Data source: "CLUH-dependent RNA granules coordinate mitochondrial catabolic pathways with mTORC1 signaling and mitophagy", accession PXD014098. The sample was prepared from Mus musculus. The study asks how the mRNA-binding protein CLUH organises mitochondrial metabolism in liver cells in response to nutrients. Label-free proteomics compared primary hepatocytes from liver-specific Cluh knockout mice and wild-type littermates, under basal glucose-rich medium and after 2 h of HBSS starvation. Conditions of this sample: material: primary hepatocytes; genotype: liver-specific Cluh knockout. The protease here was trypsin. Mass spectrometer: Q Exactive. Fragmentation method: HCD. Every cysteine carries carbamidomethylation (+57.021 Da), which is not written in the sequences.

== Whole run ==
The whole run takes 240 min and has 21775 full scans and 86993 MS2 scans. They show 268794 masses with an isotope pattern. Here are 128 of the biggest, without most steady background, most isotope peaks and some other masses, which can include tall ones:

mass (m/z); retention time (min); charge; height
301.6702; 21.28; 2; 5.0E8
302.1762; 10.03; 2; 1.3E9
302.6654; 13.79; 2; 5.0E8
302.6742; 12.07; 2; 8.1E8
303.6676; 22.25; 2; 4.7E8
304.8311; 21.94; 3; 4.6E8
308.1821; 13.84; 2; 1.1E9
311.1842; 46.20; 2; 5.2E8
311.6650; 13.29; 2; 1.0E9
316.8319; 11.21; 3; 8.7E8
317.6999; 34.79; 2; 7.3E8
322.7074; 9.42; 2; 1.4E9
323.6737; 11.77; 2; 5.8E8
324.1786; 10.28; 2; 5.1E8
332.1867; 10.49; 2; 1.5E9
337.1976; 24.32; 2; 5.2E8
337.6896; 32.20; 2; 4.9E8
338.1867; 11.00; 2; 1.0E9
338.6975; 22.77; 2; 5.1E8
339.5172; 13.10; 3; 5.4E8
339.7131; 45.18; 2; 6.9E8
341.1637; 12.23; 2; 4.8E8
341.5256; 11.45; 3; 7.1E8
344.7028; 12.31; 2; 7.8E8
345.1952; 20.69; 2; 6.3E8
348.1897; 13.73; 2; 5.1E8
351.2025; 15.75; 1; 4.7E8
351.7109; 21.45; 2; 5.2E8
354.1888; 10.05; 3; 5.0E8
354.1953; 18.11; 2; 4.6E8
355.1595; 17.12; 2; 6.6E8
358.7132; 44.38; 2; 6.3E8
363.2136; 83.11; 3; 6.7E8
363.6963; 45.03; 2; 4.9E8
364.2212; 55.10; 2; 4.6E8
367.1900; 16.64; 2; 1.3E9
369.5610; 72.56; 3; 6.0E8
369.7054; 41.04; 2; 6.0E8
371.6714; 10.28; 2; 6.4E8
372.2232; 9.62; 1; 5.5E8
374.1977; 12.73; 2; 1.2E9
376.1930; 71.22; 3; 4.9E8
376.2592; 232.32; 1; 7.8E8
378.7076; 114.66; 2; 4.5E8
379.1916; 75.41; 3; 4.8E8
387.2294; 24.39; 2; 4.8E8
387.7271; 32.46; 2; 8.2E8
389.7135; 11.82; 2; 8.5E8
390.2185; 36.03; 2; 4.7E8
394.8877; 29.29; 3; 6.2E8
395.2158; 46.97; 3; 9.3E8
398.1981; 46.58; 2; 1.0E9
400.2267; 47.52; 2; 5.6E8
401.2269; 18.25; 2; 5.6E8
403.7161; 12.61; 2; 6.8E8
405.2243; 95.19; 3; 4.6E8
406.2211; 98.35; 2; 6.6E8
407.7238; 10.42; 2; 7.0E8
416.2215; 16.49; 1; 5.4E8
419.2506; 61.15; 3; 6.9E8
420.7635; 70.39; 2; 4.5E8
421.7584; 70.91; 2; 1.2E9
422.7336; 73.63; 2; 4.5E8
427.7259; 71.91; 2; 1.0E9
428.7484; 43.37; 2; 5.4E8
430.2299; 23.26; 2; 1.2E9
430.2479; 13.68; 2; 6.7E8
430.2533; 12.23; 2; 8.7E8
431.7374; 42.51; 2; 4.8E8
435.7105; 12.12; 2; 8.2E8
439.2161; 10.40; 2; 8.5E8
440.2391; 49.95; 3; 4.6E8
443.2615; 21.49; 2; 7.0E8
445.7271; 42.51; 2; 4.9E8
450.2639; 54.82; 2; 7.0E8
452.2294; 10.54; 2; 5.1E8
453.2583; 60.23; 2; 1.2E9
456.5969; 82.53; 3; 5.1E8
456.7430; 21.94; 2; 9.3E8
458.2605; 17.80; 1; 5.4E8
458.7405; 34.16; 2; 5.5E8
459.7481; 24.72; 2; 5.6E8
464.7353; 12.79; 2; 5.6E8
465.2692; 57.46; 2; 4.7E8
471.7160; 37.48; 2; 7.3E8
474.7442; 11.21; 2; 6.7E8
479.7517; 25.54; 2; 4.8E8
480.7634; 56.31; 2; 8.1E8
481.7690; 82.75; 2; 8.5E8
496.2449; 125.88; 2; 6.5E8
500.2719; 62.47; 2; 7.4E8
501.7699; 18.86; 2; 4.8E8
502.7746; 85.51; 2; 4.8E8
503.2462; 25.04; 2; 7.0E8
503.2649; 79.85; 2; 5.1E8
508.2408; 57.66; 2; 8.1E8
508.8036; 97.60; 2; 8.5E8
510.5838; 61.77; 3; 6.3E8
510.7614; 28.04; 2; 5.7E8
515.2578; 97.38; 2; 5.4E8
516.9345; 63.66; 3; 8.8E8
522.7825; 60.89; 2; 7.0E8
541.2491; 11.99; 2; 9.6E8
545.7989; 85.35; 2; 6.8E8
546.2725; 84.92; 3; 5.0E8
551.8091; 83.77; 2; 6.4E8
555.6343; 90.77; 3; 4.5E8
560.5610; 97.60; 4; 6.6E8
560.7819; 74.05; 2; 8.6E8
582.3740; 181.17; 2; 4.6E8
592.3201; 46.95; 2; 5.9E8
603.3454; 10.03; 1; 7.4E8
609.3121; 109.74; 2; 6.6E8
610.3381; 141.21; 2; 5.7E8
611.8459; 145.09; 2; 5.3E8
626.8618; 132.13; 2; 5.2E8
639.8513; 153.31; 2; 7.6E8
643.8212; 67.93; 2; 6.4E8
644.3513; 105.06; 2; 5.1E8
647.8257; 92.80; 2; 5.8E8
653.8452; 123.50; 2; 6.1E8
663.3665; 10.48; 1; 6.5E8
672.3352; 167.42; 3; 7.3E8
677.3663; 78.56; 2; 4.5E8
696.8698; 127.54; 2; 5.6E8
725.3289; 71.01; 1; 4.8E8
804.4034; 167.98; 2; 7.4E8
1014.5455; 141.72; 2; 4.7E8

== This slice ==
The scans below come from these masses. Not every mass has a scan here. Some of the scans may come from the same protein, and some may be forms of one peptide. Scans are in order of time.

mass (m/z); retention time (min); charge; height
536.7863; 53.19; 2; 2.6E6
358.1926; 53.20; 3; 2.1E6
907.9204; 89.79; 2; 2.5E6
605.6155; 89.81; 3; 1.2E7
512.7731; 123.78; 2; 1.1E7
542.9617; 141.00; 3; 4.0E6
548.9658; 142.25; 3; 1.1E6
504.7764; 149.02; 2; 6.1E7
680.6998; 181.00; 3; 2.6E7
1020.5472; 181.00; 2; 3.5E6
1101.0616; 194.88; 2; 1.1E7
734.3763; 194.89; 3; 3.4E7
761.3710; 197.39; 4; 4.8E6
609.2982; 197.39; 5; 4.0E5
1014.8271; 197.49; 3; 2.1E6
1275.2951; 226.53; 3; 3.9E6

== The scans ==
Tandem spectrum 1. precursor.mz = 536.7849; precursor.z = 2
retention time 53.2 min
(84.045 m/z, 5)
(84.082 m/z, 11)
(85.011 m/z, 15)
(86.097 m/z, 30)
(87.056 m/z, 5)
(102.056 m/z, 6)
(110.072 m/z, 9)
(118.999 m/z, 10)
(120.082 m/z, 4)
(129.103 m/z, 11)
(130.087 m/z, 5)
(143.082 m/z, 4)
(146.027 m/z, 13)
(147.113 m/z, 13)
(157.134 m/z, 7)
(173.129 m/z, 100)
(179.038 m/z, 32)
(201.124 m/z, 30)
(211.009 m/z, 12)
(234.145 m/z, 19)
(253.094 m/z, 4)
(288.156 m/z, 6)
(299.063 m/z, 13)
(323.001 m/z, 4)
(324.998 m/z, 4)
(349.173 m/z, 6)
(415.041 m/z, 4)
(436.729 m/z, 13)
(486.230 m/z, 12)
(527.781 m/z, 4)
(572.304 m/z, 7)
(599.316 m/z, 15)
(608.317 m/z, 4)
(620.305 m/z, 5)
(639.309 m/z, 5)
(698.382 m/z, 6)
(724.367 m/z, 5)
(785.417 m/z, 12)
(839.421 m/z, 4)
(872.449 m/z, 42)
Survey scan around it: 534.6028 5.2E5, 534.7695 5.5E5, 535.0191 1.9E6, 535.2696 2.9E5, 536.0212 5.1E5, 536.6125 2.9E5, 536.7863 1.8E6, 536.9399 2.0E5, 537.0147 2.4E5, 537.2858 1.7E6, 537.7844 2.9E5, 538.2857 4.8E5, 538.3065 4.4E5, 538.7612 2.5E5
Call: SLSSVLHDSK, probability 99%
Ions assigned: 147.113 y1 +K, 234.145 y2 +S, 349.173 y3 +D, 486.230 y4 +H, 599.316 y5 +L, 698.382 y6 +V, 785.417 y7 +S, 872.449 y8 +S, 436.729 y8 2+, 201.124 b2 +SL, 288.156 b3 +S, 839.421 b8, 129.103 y1-H2O, 130.087 y1-NH3, 173.129 a2, 527.781 parent-H2O 2+, 253.094 internal HD, 84.082 immonium K-NH3, 86.097 immonium L/I, 110.072 immonium H

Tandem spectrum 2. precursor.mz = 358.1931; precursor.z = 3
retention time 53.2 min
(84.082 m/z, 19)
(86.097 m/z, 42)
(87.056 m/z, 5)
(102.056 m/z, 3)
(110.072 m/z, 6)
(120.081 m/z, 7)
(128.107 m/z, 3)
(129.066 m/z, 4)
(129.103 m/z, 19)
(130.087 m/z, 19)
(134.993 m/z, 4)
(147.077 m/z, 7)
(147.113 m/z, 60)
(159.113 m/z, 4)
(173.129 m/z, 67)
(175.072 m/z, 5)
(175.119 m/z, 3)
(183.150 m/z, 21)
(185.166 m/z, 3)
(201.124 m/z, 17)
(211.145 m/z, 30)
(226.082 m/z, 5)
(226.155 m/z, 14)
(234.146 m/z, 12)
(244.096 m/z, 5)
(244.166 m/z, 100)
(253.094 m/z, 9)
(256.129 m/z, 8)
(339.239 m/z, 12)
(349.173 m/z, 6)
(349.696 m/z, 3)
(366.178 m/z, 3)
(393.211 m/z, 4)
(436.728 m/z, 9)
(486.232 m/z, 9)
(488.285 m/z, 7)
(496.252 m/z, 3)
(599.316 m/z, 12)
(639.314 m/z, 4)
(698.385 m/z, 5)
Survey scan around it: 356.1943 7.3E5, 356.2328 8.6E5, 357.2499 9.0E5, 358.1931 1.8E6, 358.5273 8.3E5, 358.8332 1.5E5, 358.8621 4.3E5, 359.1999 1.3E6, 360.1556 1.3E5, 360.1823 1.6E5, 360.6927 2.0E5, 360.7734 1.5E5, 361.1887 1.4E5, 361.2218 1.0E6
The same neutral mass as scan 1, in a different charge state and at about the same time. The peaks in common include scan 1's b2, y1, y2, y3, y4, y5, y6 and y8 2+.
Call: SLSSVLHDSK, probability 99%
Ions assigned: 147.113 y1 +K, 234.146 y2 +S, 349.173 y3 +D, 486.232 y4 +H, 599.316 y5 +L, 698.385 y6 +V, 349.696 y6 2+, 393.211 y7 2+ +S, 436.728 y8 2+ +S, 201.124 b2 +SL, 129.103 y1-H2O, 130.087 y1-NH3, 173.129 a2, 147.077 internal SS-CO, 175.072 internal SS, 253.094 internal HD, 366.178 internal LHD, 84.082 immonium K-NH3, 86.097 immonium L/I, 110.072 immonium H

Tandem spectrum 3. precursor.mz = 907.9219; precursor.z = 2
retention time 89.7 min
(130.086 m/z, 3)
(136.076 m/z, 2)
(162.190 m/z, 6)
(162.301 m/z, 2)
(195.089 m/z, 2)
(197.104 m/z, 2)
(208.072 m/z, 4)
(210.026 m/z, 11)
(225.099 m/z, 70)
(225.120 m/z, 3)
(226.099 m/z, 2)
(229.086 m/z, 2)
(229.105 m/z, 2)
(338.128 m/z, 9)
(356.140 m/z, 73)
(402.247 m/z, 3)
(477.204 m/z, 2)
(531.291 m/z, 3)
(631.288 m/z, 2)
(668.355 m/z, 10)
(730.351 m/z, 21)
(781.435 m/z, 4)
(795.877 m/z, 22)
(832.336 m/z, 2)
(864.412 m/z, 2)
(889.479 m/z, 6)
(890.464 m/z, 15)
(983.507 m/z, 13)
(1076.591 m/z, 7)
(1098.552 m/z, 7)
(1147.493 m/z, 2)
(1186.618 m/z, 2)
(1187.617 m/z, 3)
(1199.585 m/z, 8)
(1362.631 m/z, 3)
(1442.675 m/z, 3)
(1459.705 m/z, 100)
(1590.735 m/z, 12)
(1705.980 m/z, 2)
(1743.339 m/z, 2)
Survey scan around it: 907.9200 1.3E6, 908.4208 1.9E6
Call: SHMPYTDAMIHEVQR, probability 99%
Ions assigned: 402.247 y3 +VQR, 531.291 y4 +E, 668.355 y5 +H, 781.435 y6 +I, 983.507 y8 +AM, 1098.552 y9 +D, 1199.585 y10 +T, 1362.631 y11 +Y, 1459.705 y12 +P, 730.351 y12 2+, 1590.735 y13 +M, 795.877 y13 2+, 864.412 y14 2+ +H, 225.099 b2 +SH, 356.140 b3 +M, 832.336 b7, 1147.493 b10 +AMI, 1442.675 y12-NH3, 338.128 b3-H2O, 197.104 a2, 136.076 immonium Y

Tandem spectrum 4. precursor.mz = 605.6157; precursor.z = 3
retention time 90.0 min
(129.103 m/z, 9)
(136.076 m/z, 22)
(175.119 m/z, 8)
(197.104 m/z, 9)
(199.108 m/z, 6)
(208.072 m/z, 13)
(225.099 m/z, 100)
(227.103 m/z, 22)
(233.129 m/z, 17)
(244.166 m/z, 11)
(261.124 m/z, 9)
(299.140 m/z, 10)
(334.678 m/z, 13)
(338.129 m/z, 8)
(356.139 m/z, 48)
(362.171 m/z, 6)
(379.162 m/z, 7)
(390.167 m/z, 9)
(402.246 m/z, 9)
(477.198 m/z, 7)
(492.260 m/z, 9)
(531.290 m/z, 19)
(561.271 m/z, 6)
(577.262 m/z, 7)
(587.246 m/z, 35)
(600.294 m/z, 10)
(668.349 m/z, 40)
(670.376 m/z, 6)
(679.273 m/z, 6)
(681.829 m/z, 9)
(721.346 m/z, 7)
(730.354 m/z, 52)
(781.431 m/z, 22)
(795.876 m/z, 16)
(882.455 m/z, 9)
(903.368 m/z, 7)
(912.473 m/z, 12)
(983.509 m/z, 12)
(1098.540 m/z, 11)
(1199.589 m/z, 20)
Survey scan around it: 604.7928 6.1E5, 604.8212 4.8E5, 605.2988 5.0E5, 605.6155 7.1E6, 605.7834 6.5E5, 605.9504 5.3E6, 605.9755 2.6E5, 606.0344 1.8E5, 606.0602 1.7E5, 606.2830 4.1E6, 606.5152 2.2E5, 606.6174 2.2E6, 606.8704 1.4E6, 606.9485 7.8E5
The same neutral mass as scan 3, at another charge and at about the same time. The peaks in common include scan 3's y4, y5, y6, y8, y9, y10, y12 2+ and y13 2+.
Call: SHMPYTDAMIHEVQR, probability 99%
Ions assigned: 175.119 y1 +R, 402.246 y3 +VQ, 531.290 y4 +E, 668.349 y5 +H, 334.678 y5 2+, 781.431 y6 +I, 912.473 y7 +M, 983.509 y8 +A, 492.260 y8 2+, 1098.540 y9 +D, 1199.589 y10 +T, 600.294 y10 2+, 681.829 y11 2+ +Y, 730.354 y12 2+ +P, 795.876 y13 2+ +M, 225.099 b2 +SH, 356.139 b3 +M, 903.368 b8, 721.346 y12-H2O 2+, 338.129 b3-H2O, 197.104 a2, 233.129 internal PY-CO, 261.124 internal PY, 362.171 internal PYT, 477.198 internal PYTD, 679.273 internal PYTDAM, 136.076 immonium Y

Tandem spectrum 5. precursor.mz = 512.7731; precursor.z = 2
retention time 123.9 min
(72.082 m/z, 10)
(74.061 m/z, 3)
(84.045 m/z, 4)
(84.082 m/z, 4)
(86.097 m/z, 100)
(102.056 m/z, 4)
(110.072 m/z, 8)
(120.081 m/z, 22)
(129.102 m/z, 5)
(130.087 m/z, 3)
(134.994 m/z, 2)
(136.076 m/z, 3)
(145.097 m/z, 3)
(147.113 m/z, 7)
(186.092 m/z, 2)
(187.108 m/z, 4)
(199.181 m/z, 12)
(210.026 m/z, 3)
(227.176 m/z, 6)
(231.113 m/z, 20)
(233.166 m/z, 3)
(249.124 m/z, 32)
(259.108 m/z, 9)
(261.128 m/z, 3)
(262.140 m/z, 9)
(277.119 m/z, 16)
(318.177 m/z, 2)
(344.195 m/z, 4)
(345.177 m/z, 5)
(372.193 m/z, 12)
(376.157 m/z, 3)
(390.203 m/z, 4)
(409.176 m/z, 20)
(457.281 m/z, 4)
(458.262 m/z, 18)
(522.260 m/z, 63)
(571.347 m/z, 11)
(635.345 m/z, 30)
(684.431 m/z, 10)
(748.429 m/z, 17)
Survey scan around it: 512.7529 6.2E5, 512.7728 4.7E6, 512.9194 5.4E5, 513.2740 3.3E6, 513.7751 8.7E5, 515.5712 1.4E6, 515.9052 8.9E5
Call: EFLILM[+15.9949]DK, probability 99%
Ions assigned: 147.113 y1 +K, 262.140 y2 +D, 409.176 y3 +M[+15.9949], 522.260 y4 +L, 635.345 y5 +I, 318.177 y5 2+, 748.429 y6 +L, 277.119 b2 +EF, 390.203 b3 +L, 129.102 y1-H2O, 130.087 y1-NH3, 345.177 y3-CH4SO, 458.262 y4-CH4SO, 571.347 y5-CH4SO, 684.431 y6-CH4SO, 259.108 b2-H2O, 372.193 b3-H2O, 102.056 a1, 249.124 a2, 199.181 internal LI-CO, 227.176 internal LI, 261.128 internal LM[+15.9949], 376.157 internal LM[+15.9949]D, 84.045 immonium E-H2O, 84.082 immonium K-NH3, 86.097 immonium L/I, 120.081 immonium F

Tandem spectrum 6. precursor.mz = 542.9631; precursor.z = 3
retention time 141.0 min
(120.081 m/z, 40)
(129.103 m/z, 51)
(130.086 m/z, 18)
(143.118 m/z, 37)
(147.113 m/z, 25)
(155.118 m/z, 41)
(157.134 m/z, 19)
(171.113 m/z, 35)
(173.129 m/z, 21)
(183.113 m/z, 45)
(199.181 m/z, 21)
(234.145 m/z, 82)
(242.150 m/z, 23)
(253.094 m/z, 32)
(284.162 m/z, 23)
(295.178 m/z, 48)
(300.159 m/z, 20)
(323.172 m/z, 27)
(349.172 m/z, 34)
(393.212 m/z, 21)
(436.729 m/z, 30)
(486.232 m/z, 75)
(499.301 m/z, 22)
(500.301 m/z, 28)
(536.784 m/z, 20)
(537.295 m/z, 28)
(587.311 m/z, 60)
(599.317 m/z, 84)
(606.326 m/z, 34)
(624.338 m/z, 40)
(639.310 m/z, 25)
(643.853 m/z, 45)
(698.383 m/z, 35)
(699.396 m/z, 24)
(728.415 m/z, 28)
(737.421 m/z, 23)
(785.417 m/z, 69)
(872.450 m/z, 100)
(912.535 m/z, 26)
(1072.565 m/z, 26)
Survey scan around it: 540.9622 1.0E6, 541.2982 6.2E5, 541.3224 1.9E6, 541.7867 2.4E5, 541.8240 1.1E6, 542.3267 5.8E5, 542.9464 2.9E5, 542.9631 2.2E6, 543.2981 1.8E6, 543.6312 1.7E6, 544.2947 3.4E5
Against scan 2, this peptide measures about 554.31 Da heavier. The peaks in common include scan 2's y1, y2, y3, y4, y5, y6, y7 2+ and y8 2+.
Call: GT[-18.0106]TVITSLSSVLHDSK, probability 50%; else GTT[-18.0106]VITSLSSVLHDSK, probability 40%
Ions assigned for the leading candidate: 147.113 y1 +K, 234.145 y2 +S, 349.172 y3 +D, 486.232 y4 +H, 599.317 y5 +L, 300.159 y5 2+, 698.383 y6 +V, 785.417 y7 +S, 393.212 y7 2+, 872.450 y8 +S, 436.729 y8 2+, 1072.565 y10 +SL, 536.784 y10 2+, 587.311 y11 2+ +T, 643.853 y12 2+ +I, 129.103 y1-H2O, 130.086 y1-NH3, 323.172 b4-H2O, 624.338 b7-H2O, 737.421 b8-H2O, 253.094 internal HD, 284.162 internal T[-18.0106]TV

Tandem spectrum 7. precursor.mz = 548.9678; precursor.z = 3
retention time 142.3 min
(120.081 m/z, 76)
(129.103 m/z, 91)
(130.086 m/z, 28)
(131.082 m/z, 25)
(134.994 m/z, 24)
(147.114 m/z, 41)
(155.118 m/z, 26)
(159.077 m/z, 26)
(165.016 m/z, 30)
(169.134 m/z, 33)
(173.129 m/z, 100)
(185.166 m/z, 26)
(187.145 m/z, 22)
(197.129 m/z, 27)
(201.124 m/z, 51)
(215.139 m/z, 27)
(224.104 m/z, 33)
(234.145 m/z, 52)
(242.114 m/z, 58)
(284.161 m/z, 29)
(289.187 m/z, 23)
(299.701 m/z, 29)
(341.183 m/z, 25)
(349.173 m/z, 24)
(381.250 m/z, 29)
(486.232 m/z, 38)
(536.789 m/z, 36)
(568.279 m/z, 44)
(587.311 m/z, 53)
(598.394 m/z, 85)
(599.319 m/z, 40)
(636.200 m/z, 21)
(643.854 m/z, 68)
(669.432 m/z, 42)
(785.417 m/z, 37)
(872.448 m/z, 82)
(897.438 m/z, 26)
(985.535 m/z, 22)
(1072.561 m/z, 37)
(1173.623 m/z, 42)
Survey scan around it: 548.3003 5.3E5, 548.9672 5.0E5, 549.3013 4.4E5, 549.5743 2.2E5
Compared with scan 2, the neutral mass is about 572.32 Da heavier. Shared peaks include scan 2's y1, y2, y3, y4 and y5.
Call: GTTVITSLSSVLHDSK, probability 99%
Ions assigned: 147.114 y1 +K, 234.145 y2 +S, 349.173 y3 +D, 486.232 y4 +H, 599.319 y5 +L, 785.417 y7 +SV, 872.448 y8 +S, 985.535 y9 +L, 1072.561 y10 +S, 536.789 y10 2+, 1173.623 y11 +T, 587.311 y11 2+, 643.854 y12 2+ +I, 159.077 b2 +GT, 129.103 y1-H2O, 130.086 y1-NH3, 242.114 b3-H2O, 341.183 b4-H2O, 131.082 a2, 173.129 internal TV-CO, 187.145 internal IT-CO, 197.129 internal IT-H2O, 201.124 internal TV, 215.139 internal IT

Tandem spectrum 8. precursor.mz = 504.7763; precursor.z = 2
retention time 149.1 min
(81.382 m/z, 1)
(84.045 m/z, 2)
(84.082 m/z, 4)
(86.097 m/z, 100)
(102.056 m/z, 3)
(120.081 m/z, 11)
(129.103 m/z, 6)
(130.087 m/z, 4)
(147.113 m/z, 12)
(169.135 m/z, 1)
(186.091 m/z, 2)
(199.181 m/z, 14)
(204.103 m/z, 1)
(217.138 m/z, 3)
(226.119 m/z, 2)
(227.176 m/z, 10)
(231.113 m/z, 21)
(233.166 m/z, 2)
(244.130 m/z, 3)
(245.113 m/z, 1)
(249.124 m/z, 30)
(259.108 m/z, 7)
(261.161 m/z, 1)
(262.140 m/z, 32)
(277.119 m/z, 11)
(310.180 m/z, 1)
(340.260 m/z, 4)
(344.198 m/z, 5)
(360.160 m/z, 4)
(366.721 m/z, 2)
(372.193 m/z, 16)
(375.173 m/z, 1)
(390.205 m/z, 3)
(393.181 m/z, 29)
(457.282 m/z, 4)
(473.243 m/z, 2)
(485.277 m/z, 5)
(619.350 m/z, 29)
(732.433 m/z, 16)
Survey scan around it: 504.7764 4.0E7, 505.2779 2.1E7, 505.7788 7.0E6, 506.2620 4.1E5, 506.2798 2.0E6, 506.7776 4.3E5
Against scan 5, this peptide measures about 15.99 Da lighter. Shared peaks include scan 5's b2, b3, y1 and y2. Shifted by that mass, divided by the ion's charge: scan 5's y3 to 393.181, y5 to 619.350, y5 2+ to 310.180, y6 to 732.433.
Call: EFLILMDK, probability 99%
Ions assigned: 147.113 y1 +K, 262.140 y2 +D, 393.181 y3 +M, 619.350 y5 +IL, 310.180 y5 2+, 732.433 y6 +L, 366.721 y6 2+, 277.119 b2 +EF, 390.205 b3 +L, 129.103 y1-H2O, 130.087 y1-NH3, 244.130 y2-H2O, 245.113 y2-NH3, 375.173 y3-H2O, 259.108 b2-H2O, 372.193 b3-H2O, 485.277 b4-H2O, 102.056 a1, 249.124 a2, 199.181 internal LI-CO, 227.176 internal LI, 233.166 internal FL-CO, 261.161 internal FL, 340.260 internal LIL, 360.160 internal LMD, 473.243 internal ILMD, 84.045 immonium E-H2O, 84.082 immonium K-NH3, 86.097 immonium L/I, 120.081 immonium F

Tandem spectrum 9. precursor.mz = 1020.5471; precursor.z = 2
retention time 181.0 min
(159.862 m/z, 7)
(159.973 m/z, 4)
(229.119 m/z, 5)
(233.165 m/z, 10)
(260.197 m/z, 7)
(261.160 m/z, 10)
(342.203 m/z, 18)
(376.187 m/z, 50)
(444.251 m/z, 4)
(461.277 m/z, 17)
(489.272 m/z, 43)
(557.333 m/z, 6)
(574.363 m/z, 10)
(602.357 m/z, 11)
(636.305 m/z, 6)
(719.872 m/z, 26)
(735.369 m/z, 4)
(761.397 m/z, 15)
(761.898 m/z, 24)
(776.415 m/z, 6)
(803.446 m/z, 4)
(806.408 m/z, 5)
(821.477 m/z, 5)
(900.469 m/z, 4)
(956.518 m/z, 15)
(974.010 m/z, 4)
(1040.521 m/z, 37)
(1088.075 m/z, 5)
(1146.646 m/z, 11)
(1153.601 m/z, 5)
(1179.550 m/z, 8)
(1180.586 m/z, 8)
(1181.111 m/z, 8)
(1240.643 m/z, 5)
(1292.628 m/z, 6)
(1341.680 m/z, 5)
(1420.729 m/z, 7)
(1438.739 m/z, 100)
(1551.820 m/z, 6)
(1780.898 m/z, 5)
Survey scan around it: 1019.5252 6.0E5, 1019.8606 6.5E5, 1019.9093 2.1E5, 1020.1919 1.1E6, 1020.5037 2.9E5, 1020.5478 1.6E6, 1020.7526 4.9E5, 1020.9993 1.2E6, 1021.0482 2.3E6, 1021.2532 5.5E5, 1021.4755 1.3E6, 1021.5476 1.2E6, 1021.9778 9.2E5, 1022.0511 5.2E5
Call: FIDLLPTSLPHAVTCDIK, probability 99%
Ions assigned: 260.197 y2 +IK, 636.305 y5 +TCD, 735.369 y6 +V, 806.408 y7 +A, 1040.521 y9 +PH, 1153.601 y10 +L, 1240.643 y11 +S, 1341.680 y12 +T, 1438.739 y13 +P, 719.872 y13 2+, 1551.820 y14 +L, 776.415 y14 2+, 261.160 b2 +FI, 376.187 b3 +D, 489.272 b4 +L, 602.357 b5 +L, 1780.898 b16, 1420.729 y13-H2O, 233.165 a2, 461.277 a4, 574.363 a5, 229.119 internal ID, 342.203 internal IDL

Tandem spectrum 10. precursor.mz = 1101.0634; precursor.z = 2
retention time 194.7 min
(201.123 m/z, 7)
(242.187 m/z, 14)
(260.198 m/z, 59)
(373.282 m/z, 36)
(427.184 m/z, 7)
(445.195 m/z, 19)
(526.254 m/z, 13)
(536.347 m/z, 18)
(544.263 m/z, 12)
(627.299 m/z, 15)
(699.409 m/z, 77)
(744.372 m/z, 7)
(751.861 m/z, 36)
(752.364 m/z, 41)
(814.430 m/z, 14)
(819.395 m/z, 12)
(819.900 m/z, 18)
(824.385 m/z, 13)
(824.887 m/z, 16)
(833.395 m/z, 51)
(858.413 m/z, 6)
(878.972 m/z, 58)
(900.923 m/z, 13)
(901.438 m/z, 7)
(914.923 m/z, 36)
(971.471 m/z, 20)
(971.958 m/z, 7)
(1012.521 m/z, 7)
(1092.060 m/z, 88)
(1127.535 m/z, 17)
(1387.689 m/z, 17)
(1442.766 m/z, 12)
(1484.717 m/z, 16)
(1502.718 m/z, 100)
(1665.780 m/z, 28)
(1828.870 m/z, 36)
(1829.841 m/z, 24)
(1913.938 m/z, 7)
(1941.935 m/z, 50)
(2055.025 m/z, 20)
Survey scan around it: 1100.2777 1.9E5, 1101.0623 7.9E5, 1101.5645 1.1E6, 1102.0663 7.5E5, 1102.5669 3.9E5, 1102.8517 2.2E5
Call: ESLDVTNPRDFIDYYLIK, probability 99%
Ions assigned: 260.198 y2 +IK, 373.282 y3 +L, 536.347 y4 +Y, 699.409 y5 +Y, 814.430 y6 +D, 1442.766 y11, 878.972 y14 2+ +VTN, 445.195 b4, 544.263 b5 +V, 1012.521 b9, 1127.535 b10 +D, 1387.689 b12 +FI, 1502.718 b13 +D, 751.861 b13 2+, 1665.780 b14 +Y, 833.395 b14 2+, 914.923 b15 2+ +Y, 1941.935 b16 +L, 971.471 b16 2+, 2055.025 b17 +I, 242.187 y2-H2O, 427.184 b4-H2O, 526.254 b5-H2O, 627.299 b6-H2O, 1484.717 b13-H2O, 824.385 b14-H2O 2+, 824.887 b14-NH3 2+, 1913.938 a16, 1092.060 parent-H2O 2+, 201.123 internal SL, 744.372 internal PRDFID, 752.364 b13 2+ isotope

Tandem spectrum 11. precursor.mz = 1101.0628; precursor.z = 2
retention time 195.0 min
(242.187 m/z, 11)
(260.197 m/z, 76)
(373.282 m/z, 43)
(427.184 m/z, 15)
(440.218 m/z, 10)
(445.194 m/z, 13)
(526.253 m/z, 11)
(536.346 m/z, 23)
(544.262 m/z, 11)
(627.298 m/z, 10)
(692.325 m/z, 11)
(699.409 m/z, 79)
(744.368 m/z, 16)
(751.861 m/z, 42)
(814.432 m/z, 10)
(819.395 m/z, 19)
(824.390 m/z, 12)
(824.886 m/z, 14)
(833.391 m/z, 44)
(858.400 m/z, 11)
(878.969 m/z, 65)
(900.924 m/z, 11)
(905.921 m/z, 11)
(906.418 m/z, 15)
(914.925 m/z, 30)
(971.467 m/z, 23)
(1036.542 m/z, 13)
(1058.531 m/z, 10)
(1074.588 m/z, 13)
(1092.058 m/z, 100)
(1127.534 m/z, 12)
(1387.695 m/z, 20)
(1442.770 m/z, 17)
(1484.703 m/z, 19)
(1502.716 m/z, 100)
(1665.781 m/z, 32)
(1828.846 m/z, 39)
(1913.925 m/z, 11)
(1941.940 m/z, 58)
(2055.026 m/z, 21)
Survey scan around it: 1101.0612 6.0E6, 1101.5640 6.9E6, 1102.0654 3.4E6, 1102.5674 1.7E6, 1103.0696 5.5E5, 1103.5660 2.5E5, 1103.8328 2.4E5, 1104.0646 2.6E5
Same precursor as scan 10 and at about the same time. The peaks in common include scan 10's b17, y2, y3, y4, y5, y6, y11 and y14 2+.
Call: ESLDVTNPRDFIDYYLIK, probability 99%
Ions assigned: 260.197 y2 +IK, 373.282 y3 +L, 536.346 y4 +Y, 699.409 y5 +Y, 814.432 y6 +D, 1074.588 y8 +FI, 1442.770 y11 +PRD, 878.969 y14 2+ +VTN, 1036.542 y17 2+ +SLD, 445.194 b4, 544.262 b5 +V, 1127.534 b10, 1387.695 b12 +FI, 1502.716 b13 +D, 751.861 b13 2+, 1665.781 b14 +Y, 833.391 b14 2+, 1828.846 b15 +Y, 914.925 b15 2+, 1941.940 b16 +L, 971.467 b16 2+, 2055.026 b17 +I, 242.187 y2-H2O, 427.184 b4-H2O, 526.253 b5-H2O, 627.298 b6-H2O, 1484.703 b13-H2O, 824.390 b14-H2O 2+, 824.886 b14-NH3 2+, 905.921 b15-H2O 2+, 906.418 b15-NH3 2+, 1913.925 a16, 1092.058 parent-H2O 2+, 440.218 internal YYL, 744.368 internal PRDFID

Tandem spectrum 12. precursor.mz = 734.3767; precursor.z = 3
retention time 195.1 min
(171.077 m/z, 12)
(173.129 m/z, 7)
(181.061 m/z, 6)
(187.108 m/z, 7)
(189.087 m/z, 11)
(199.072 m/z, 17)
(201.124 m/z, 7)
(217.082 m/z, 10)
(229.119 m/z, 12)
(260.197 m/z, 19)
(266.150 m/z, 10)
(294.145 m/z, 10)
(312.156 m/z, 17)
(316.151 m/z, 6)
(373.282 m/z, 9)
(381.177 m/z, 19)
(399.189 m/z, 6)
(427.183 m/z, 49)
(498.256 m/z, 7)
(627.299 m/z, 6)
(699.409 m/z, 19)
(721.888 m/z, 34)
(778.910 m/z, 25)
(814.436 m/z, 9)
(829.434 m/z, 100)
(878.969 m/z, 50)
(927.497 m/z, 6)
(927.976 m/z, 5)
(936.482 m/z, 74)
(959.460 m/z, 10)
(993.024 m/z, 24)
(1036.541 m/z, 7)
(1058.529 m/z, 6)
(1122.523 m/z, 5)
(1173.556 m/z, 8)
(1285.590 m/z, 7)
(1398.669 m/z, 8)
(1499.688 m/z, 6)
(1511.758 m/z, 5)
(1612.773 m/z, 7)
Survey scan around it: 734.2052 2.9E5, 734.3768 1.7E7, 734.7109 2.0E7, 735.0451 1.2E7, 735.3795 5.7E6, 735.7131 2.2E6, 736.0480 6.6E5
Same neutral mass as scan 11, in a different charge state and at about the same time. Recurring here: scan 11's y2, y3, y5, y6, y14 2+ and y17 2+.
Call: ESLDVTNPRDFIDYYLIK, probability 99%
Ions assigned: 260.197 y2 +IK, 373.282 y3 +L, 699.409 y5 +YY, 814.436 y6 +D, 721.888 y11 2+, 778.910 y12 2+ +N, 829.434 y13 2+ +T, 878.969 y14 2+ +V, 936.482 y15 2+ +D, 993.024 y16 2+ +L, 1036.541 y17 2+ +S, 217.082 b2 +ES, 927.976 y15-NH3 2+, 199.072 b2-H2O, 312.156 b3-H2O, 427.183 b4-H2O, 627.299 b6-H2O, 189.087 a2, 173.129 internal SL-CO, 201.124 internal SL, 229.119 internal LD, 316.151 internal SLD

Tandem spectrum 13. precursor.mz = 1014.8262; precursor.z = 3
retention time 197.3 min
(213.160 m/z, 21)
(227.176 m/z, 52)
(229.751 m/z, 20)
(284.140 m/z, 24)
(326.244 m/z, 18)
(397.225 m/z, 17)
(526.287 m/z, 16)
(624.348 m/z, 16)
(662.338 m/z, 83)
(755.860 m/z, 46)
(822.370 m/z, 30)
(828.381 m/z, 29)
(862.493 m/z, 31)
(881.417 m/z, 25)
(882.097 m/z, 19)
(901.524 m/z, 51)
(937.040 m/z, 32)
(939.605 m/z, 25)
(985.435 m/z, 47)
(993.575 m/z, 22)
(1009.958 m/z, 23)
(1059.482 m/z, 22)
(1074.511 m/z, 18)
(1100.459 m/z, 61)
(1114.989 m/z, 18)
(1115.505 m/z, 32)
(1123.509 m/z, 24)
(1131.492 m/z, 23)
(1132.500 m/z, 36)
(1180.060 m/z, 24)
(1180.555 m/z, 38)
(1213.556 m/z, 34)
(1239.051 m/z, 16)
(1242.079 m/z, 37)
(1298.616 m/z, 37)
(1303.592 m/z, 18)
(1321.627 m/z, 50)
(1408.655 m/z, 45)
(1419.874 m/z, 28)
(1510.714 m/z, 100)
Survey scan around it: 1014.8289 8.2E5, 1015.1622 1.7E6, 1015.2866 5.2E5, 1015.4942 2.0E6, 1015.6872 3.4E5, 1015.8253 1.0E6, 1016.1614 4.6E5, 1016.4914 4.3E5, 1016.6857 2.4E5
Call: ILSSPWLQVCNSFPSLIDYCPGSHHK, probability 90%
Ions assigned: 662.338 y6, 822.370 y7 +C, 985.435 y8 +Y, 1100.459 y9 +D, 1213.556 y10 +I, 1510.714 y13 +PSL, 755.860 y13 2+, 1009.958 y17 2+, 1059.482 y18 2+ +V, 1123.509 y19 2+ +Q, 1180.060 y20 2+ +L, 1321.627 y22 2+ +PW, 1408.655 y24 2+ +SS, 227.176 b2 +IL, 1114.989 y19-NH3 2+, 284.140 internal PW, 397.225 internal PWL, 526.287 internal PSLID, 624.348 internal PWLQV, 1180.555 y20 2+ isotope

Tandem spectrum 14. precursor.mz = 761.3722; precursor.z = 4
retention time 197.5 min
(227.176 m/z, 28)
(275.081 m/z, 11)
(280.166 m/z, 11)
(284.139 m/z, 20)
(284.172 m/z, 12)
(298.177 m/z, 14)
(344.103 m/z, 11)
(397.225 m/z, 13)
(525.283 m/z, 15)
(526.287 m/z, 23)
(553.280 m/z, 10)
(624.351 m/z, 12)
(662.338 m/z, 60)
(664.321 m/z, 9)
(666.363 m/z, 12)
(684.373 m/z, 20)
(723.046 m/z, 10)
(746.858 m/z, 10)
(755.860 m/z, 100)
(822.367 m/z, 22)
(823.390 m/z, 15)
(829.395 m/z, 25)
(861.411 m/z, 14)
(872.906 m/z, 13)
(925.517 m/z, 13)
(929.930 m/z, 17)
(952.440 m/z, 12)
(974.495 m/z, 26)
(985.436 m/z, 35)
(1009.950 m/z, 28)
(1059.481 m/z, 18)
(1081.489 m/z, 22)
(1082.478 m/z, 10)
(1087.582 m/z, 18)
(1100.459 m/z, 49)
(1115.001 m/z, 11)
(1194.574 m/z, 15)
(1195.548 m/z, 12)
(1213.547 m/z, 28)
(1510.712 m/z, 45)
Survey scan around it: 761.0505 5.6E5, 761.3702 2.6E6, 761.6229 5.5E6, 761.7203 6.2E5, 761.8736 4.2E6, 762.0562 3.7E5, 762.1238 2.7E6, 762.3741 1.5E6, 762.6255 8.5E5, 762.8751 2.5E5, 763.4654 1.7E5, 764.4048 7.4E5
The same neutral mass as scan 13, at another charge and at about the same time. Recurring here: that scan's y7, y8, y9, y10, y13, y13 2+, y17 2+ and y18 2+.
Call: ILSSPWLQVCNSFPSLIDYCPGSHHK, probability 99%
Ions assigned: 284.172 y2 +HK, 662.338 y6, 822.367 y7 +C, 985.436 y8 +Y, 1100.459 y9 +D, 1213.547 y10 +I, 1510.712 y13 +PSL, 755.860 y13 2+, 829.395 y14 2+ +F, 872.906 y15 2+ +S, 929.930 y16 2+ +N, 1009.950 y17 2+ +C, 1059.481 y18 2+ +V, 227.176 b2 +IL, 684.373 b6, 925.517 b8 +LQ, 746.858 y13-H2O 2+, 1115.001 y19-NH3 2+, 666.363 b6-H2O, 275.081 internal CN, 280.166 internal PSL-H2O, 284.139 internal PW, 298.177 internal PSL, 397.225 internal PWL, 525.283 internal PWLQ, 526.287 internal PSLID, 624.351 internal PWLQV

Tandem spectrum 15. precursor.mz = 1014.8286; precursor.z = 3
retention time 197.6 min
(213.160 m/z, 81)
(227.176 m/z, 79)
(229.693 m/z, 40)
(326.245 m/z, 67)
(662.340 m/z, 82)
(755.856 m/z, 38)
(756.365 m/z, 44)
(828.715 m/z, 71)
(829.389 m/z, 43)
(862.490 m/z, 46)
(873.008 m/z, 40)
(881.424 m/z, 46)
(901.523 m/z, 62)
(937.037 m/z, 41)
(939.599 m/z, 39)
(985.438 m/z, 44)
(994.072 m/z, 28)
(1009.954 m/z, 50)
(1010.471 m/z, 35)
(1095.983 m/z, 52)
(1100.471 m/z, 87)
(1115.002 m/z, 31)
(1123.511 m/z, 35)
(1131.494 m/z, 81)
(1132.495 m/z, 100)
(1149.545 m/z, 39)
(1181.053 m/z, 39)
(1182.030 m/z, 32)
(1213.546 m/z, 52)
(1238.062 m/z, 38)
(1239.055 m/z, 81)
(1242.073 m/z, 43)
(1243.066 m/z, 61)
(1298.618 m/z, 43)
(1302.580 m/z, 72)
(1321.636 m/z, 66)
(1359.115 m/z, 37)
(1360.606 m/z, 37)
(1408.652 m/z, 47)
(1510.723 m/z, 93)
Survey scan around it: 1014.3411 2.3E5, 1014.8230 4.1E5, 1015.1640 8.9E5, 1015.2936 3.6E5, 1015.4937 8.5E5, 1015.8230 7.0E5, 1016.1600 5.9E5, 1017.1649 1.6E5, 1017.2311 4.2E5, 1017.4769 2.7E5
Same neutral mass as scan 14, in a different charge state and at about the same time. Recurring here: that scan's y6, y8, y9, y10, y13, y13 2+, y14 2+ and y17 2+.
Call: ILSSPWLQVCNSFPSLIDYCPGSHHK, probability 90%
Ions assigned: 662.340 y6, 985.438 y8 +YC, 1100.471 y9 +D, 1213.546 y10 +I, 1510.723 y13 +PSL, 755.856 y13 2+, 829.389 y14 2+ +F, 1009.954 y17 2+ +CNS, 1123.511 y19 2+ +QV, 1321.636 y22 2+ +PWL, 1408.652 y24 2+ +SS, 227.176 b2 +IL, 1115.002 y19-NH3 2+

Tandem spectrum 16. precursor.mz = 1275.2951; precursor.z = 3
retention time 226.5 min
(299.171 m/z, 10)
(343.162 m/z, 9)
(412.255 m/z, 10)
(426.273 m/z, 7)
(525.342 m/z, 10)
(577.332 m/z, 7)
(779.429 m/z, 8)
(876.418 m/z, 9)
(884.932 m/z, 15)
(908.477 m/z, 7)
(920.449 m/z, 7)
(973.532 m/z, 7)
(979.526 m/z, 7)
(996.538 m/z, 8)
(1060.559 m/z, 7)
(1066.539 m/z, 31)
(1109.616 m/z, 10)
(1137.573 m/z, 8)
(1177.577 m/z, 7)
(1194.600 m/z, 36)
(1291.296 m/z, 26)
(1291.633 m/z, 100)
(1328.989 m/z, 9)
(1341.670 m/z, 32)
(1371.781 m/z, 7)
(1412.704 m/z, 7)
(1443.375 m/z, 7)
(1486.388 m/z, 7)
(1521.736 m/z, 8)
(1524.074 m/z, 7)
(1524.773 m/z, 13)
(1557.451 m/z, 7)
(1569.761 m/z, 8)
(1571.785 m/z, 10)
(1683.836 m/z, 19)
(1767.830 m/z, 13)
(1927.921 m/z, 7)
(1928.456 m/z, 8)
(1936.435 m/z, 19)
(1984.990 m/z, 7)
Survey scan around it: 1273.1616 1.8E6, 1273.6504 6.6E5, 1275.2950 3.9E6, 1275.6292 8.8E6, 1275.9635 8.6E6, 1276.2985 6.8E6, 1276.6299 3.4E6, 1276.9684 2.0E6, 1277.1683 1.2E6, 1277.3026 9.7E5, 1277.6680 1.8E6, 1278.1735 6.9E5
Call: QVNHIEQSEFSLENLASTINDLFGAGTETTSTTLR, probability 90%
Ions assigned: 577.332 y5, 779.429 y7 +TT, 908.477 y8 +E, 1066.539 y10 +GT, 1137.573 y11 +A, 1194.600 y12 +G, 1341.670 y13 +F, 1683.836 y16 +NDL, 1984.990 y19 +STI, 884.932 b15 2+, 920.449 b16 2+ +A, 1177.577 y12-NH3, 876.418 b15-NH3 2+, 299.171 internal NLA, 343.162 internal IND

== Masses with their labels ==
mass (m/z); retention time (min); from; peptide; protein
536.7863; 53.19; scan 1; SLSSVLHDSK; Cyp2c29
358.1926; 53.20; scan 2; SLSSVLHDSK; Cyp2c29
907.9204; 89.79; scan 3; SHMPYTDAMIHEVQR; Cyp2c29 (or a close relative)
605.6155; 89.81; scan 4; SHMPYTDAMIHEVQR; Cyp2c29 (or a close relative)
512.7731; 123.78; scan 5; EFLILM[+15.9949]DK; Cyp2c29
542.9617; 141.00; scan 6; GT[-18.0106]TVITSLSSVLHDSK (site uncertain); Cyp2c29
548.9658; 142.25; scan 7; GTTVITSLSSVLHDSK; Cyp2c29
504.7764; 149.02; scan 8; EFLILMDK; Cyp2c29
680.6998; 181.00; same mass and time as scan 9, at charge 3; FIDLLPTSLPHAVTCDIK; Cyp2c29
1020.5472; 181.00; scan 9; FIDLLPTSLPHAVTCDIK; Cyp2c29
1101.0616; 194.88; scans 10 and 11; ESLDVTNPRDFIDYYLIK; Cyp2c29 (or a close relative)
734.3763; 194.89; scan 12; ESLDVTNPRDFIDYYLIK; Cyp2c29 (or a close relative)
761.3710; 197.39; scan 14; ILSSPWLQVCNSFPSLIDYCPGSHHK; Cyp2c29
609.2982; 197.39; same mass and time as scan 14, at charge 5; ILSSPWLQVCNSFPSLIDYCPGSHHK; Cyp2c29
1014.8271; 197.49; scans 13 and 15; ILSSPWLQVCNSFPSLIDYCPGSHHK; Cyp2c29
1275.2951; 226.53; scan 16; QVNHIEQSEFSLENLASTINDLFGAGTETTSTTLR; Cyp2c29

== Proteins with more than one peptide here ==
- Scans 1, 2, 3, 4, 5, 6, 7, 8, 9, 10, 11, 12, 13, 14, 15 and 16: 8 peptides of Cytochrome P450 2C29 (Cyp2c29, Q64458). These scans cover residues 193-200, 207-232, 253-270, 273-307, 343-375 and 384-399 of its 490 residues. 2 of the peptides could also come from a close relative.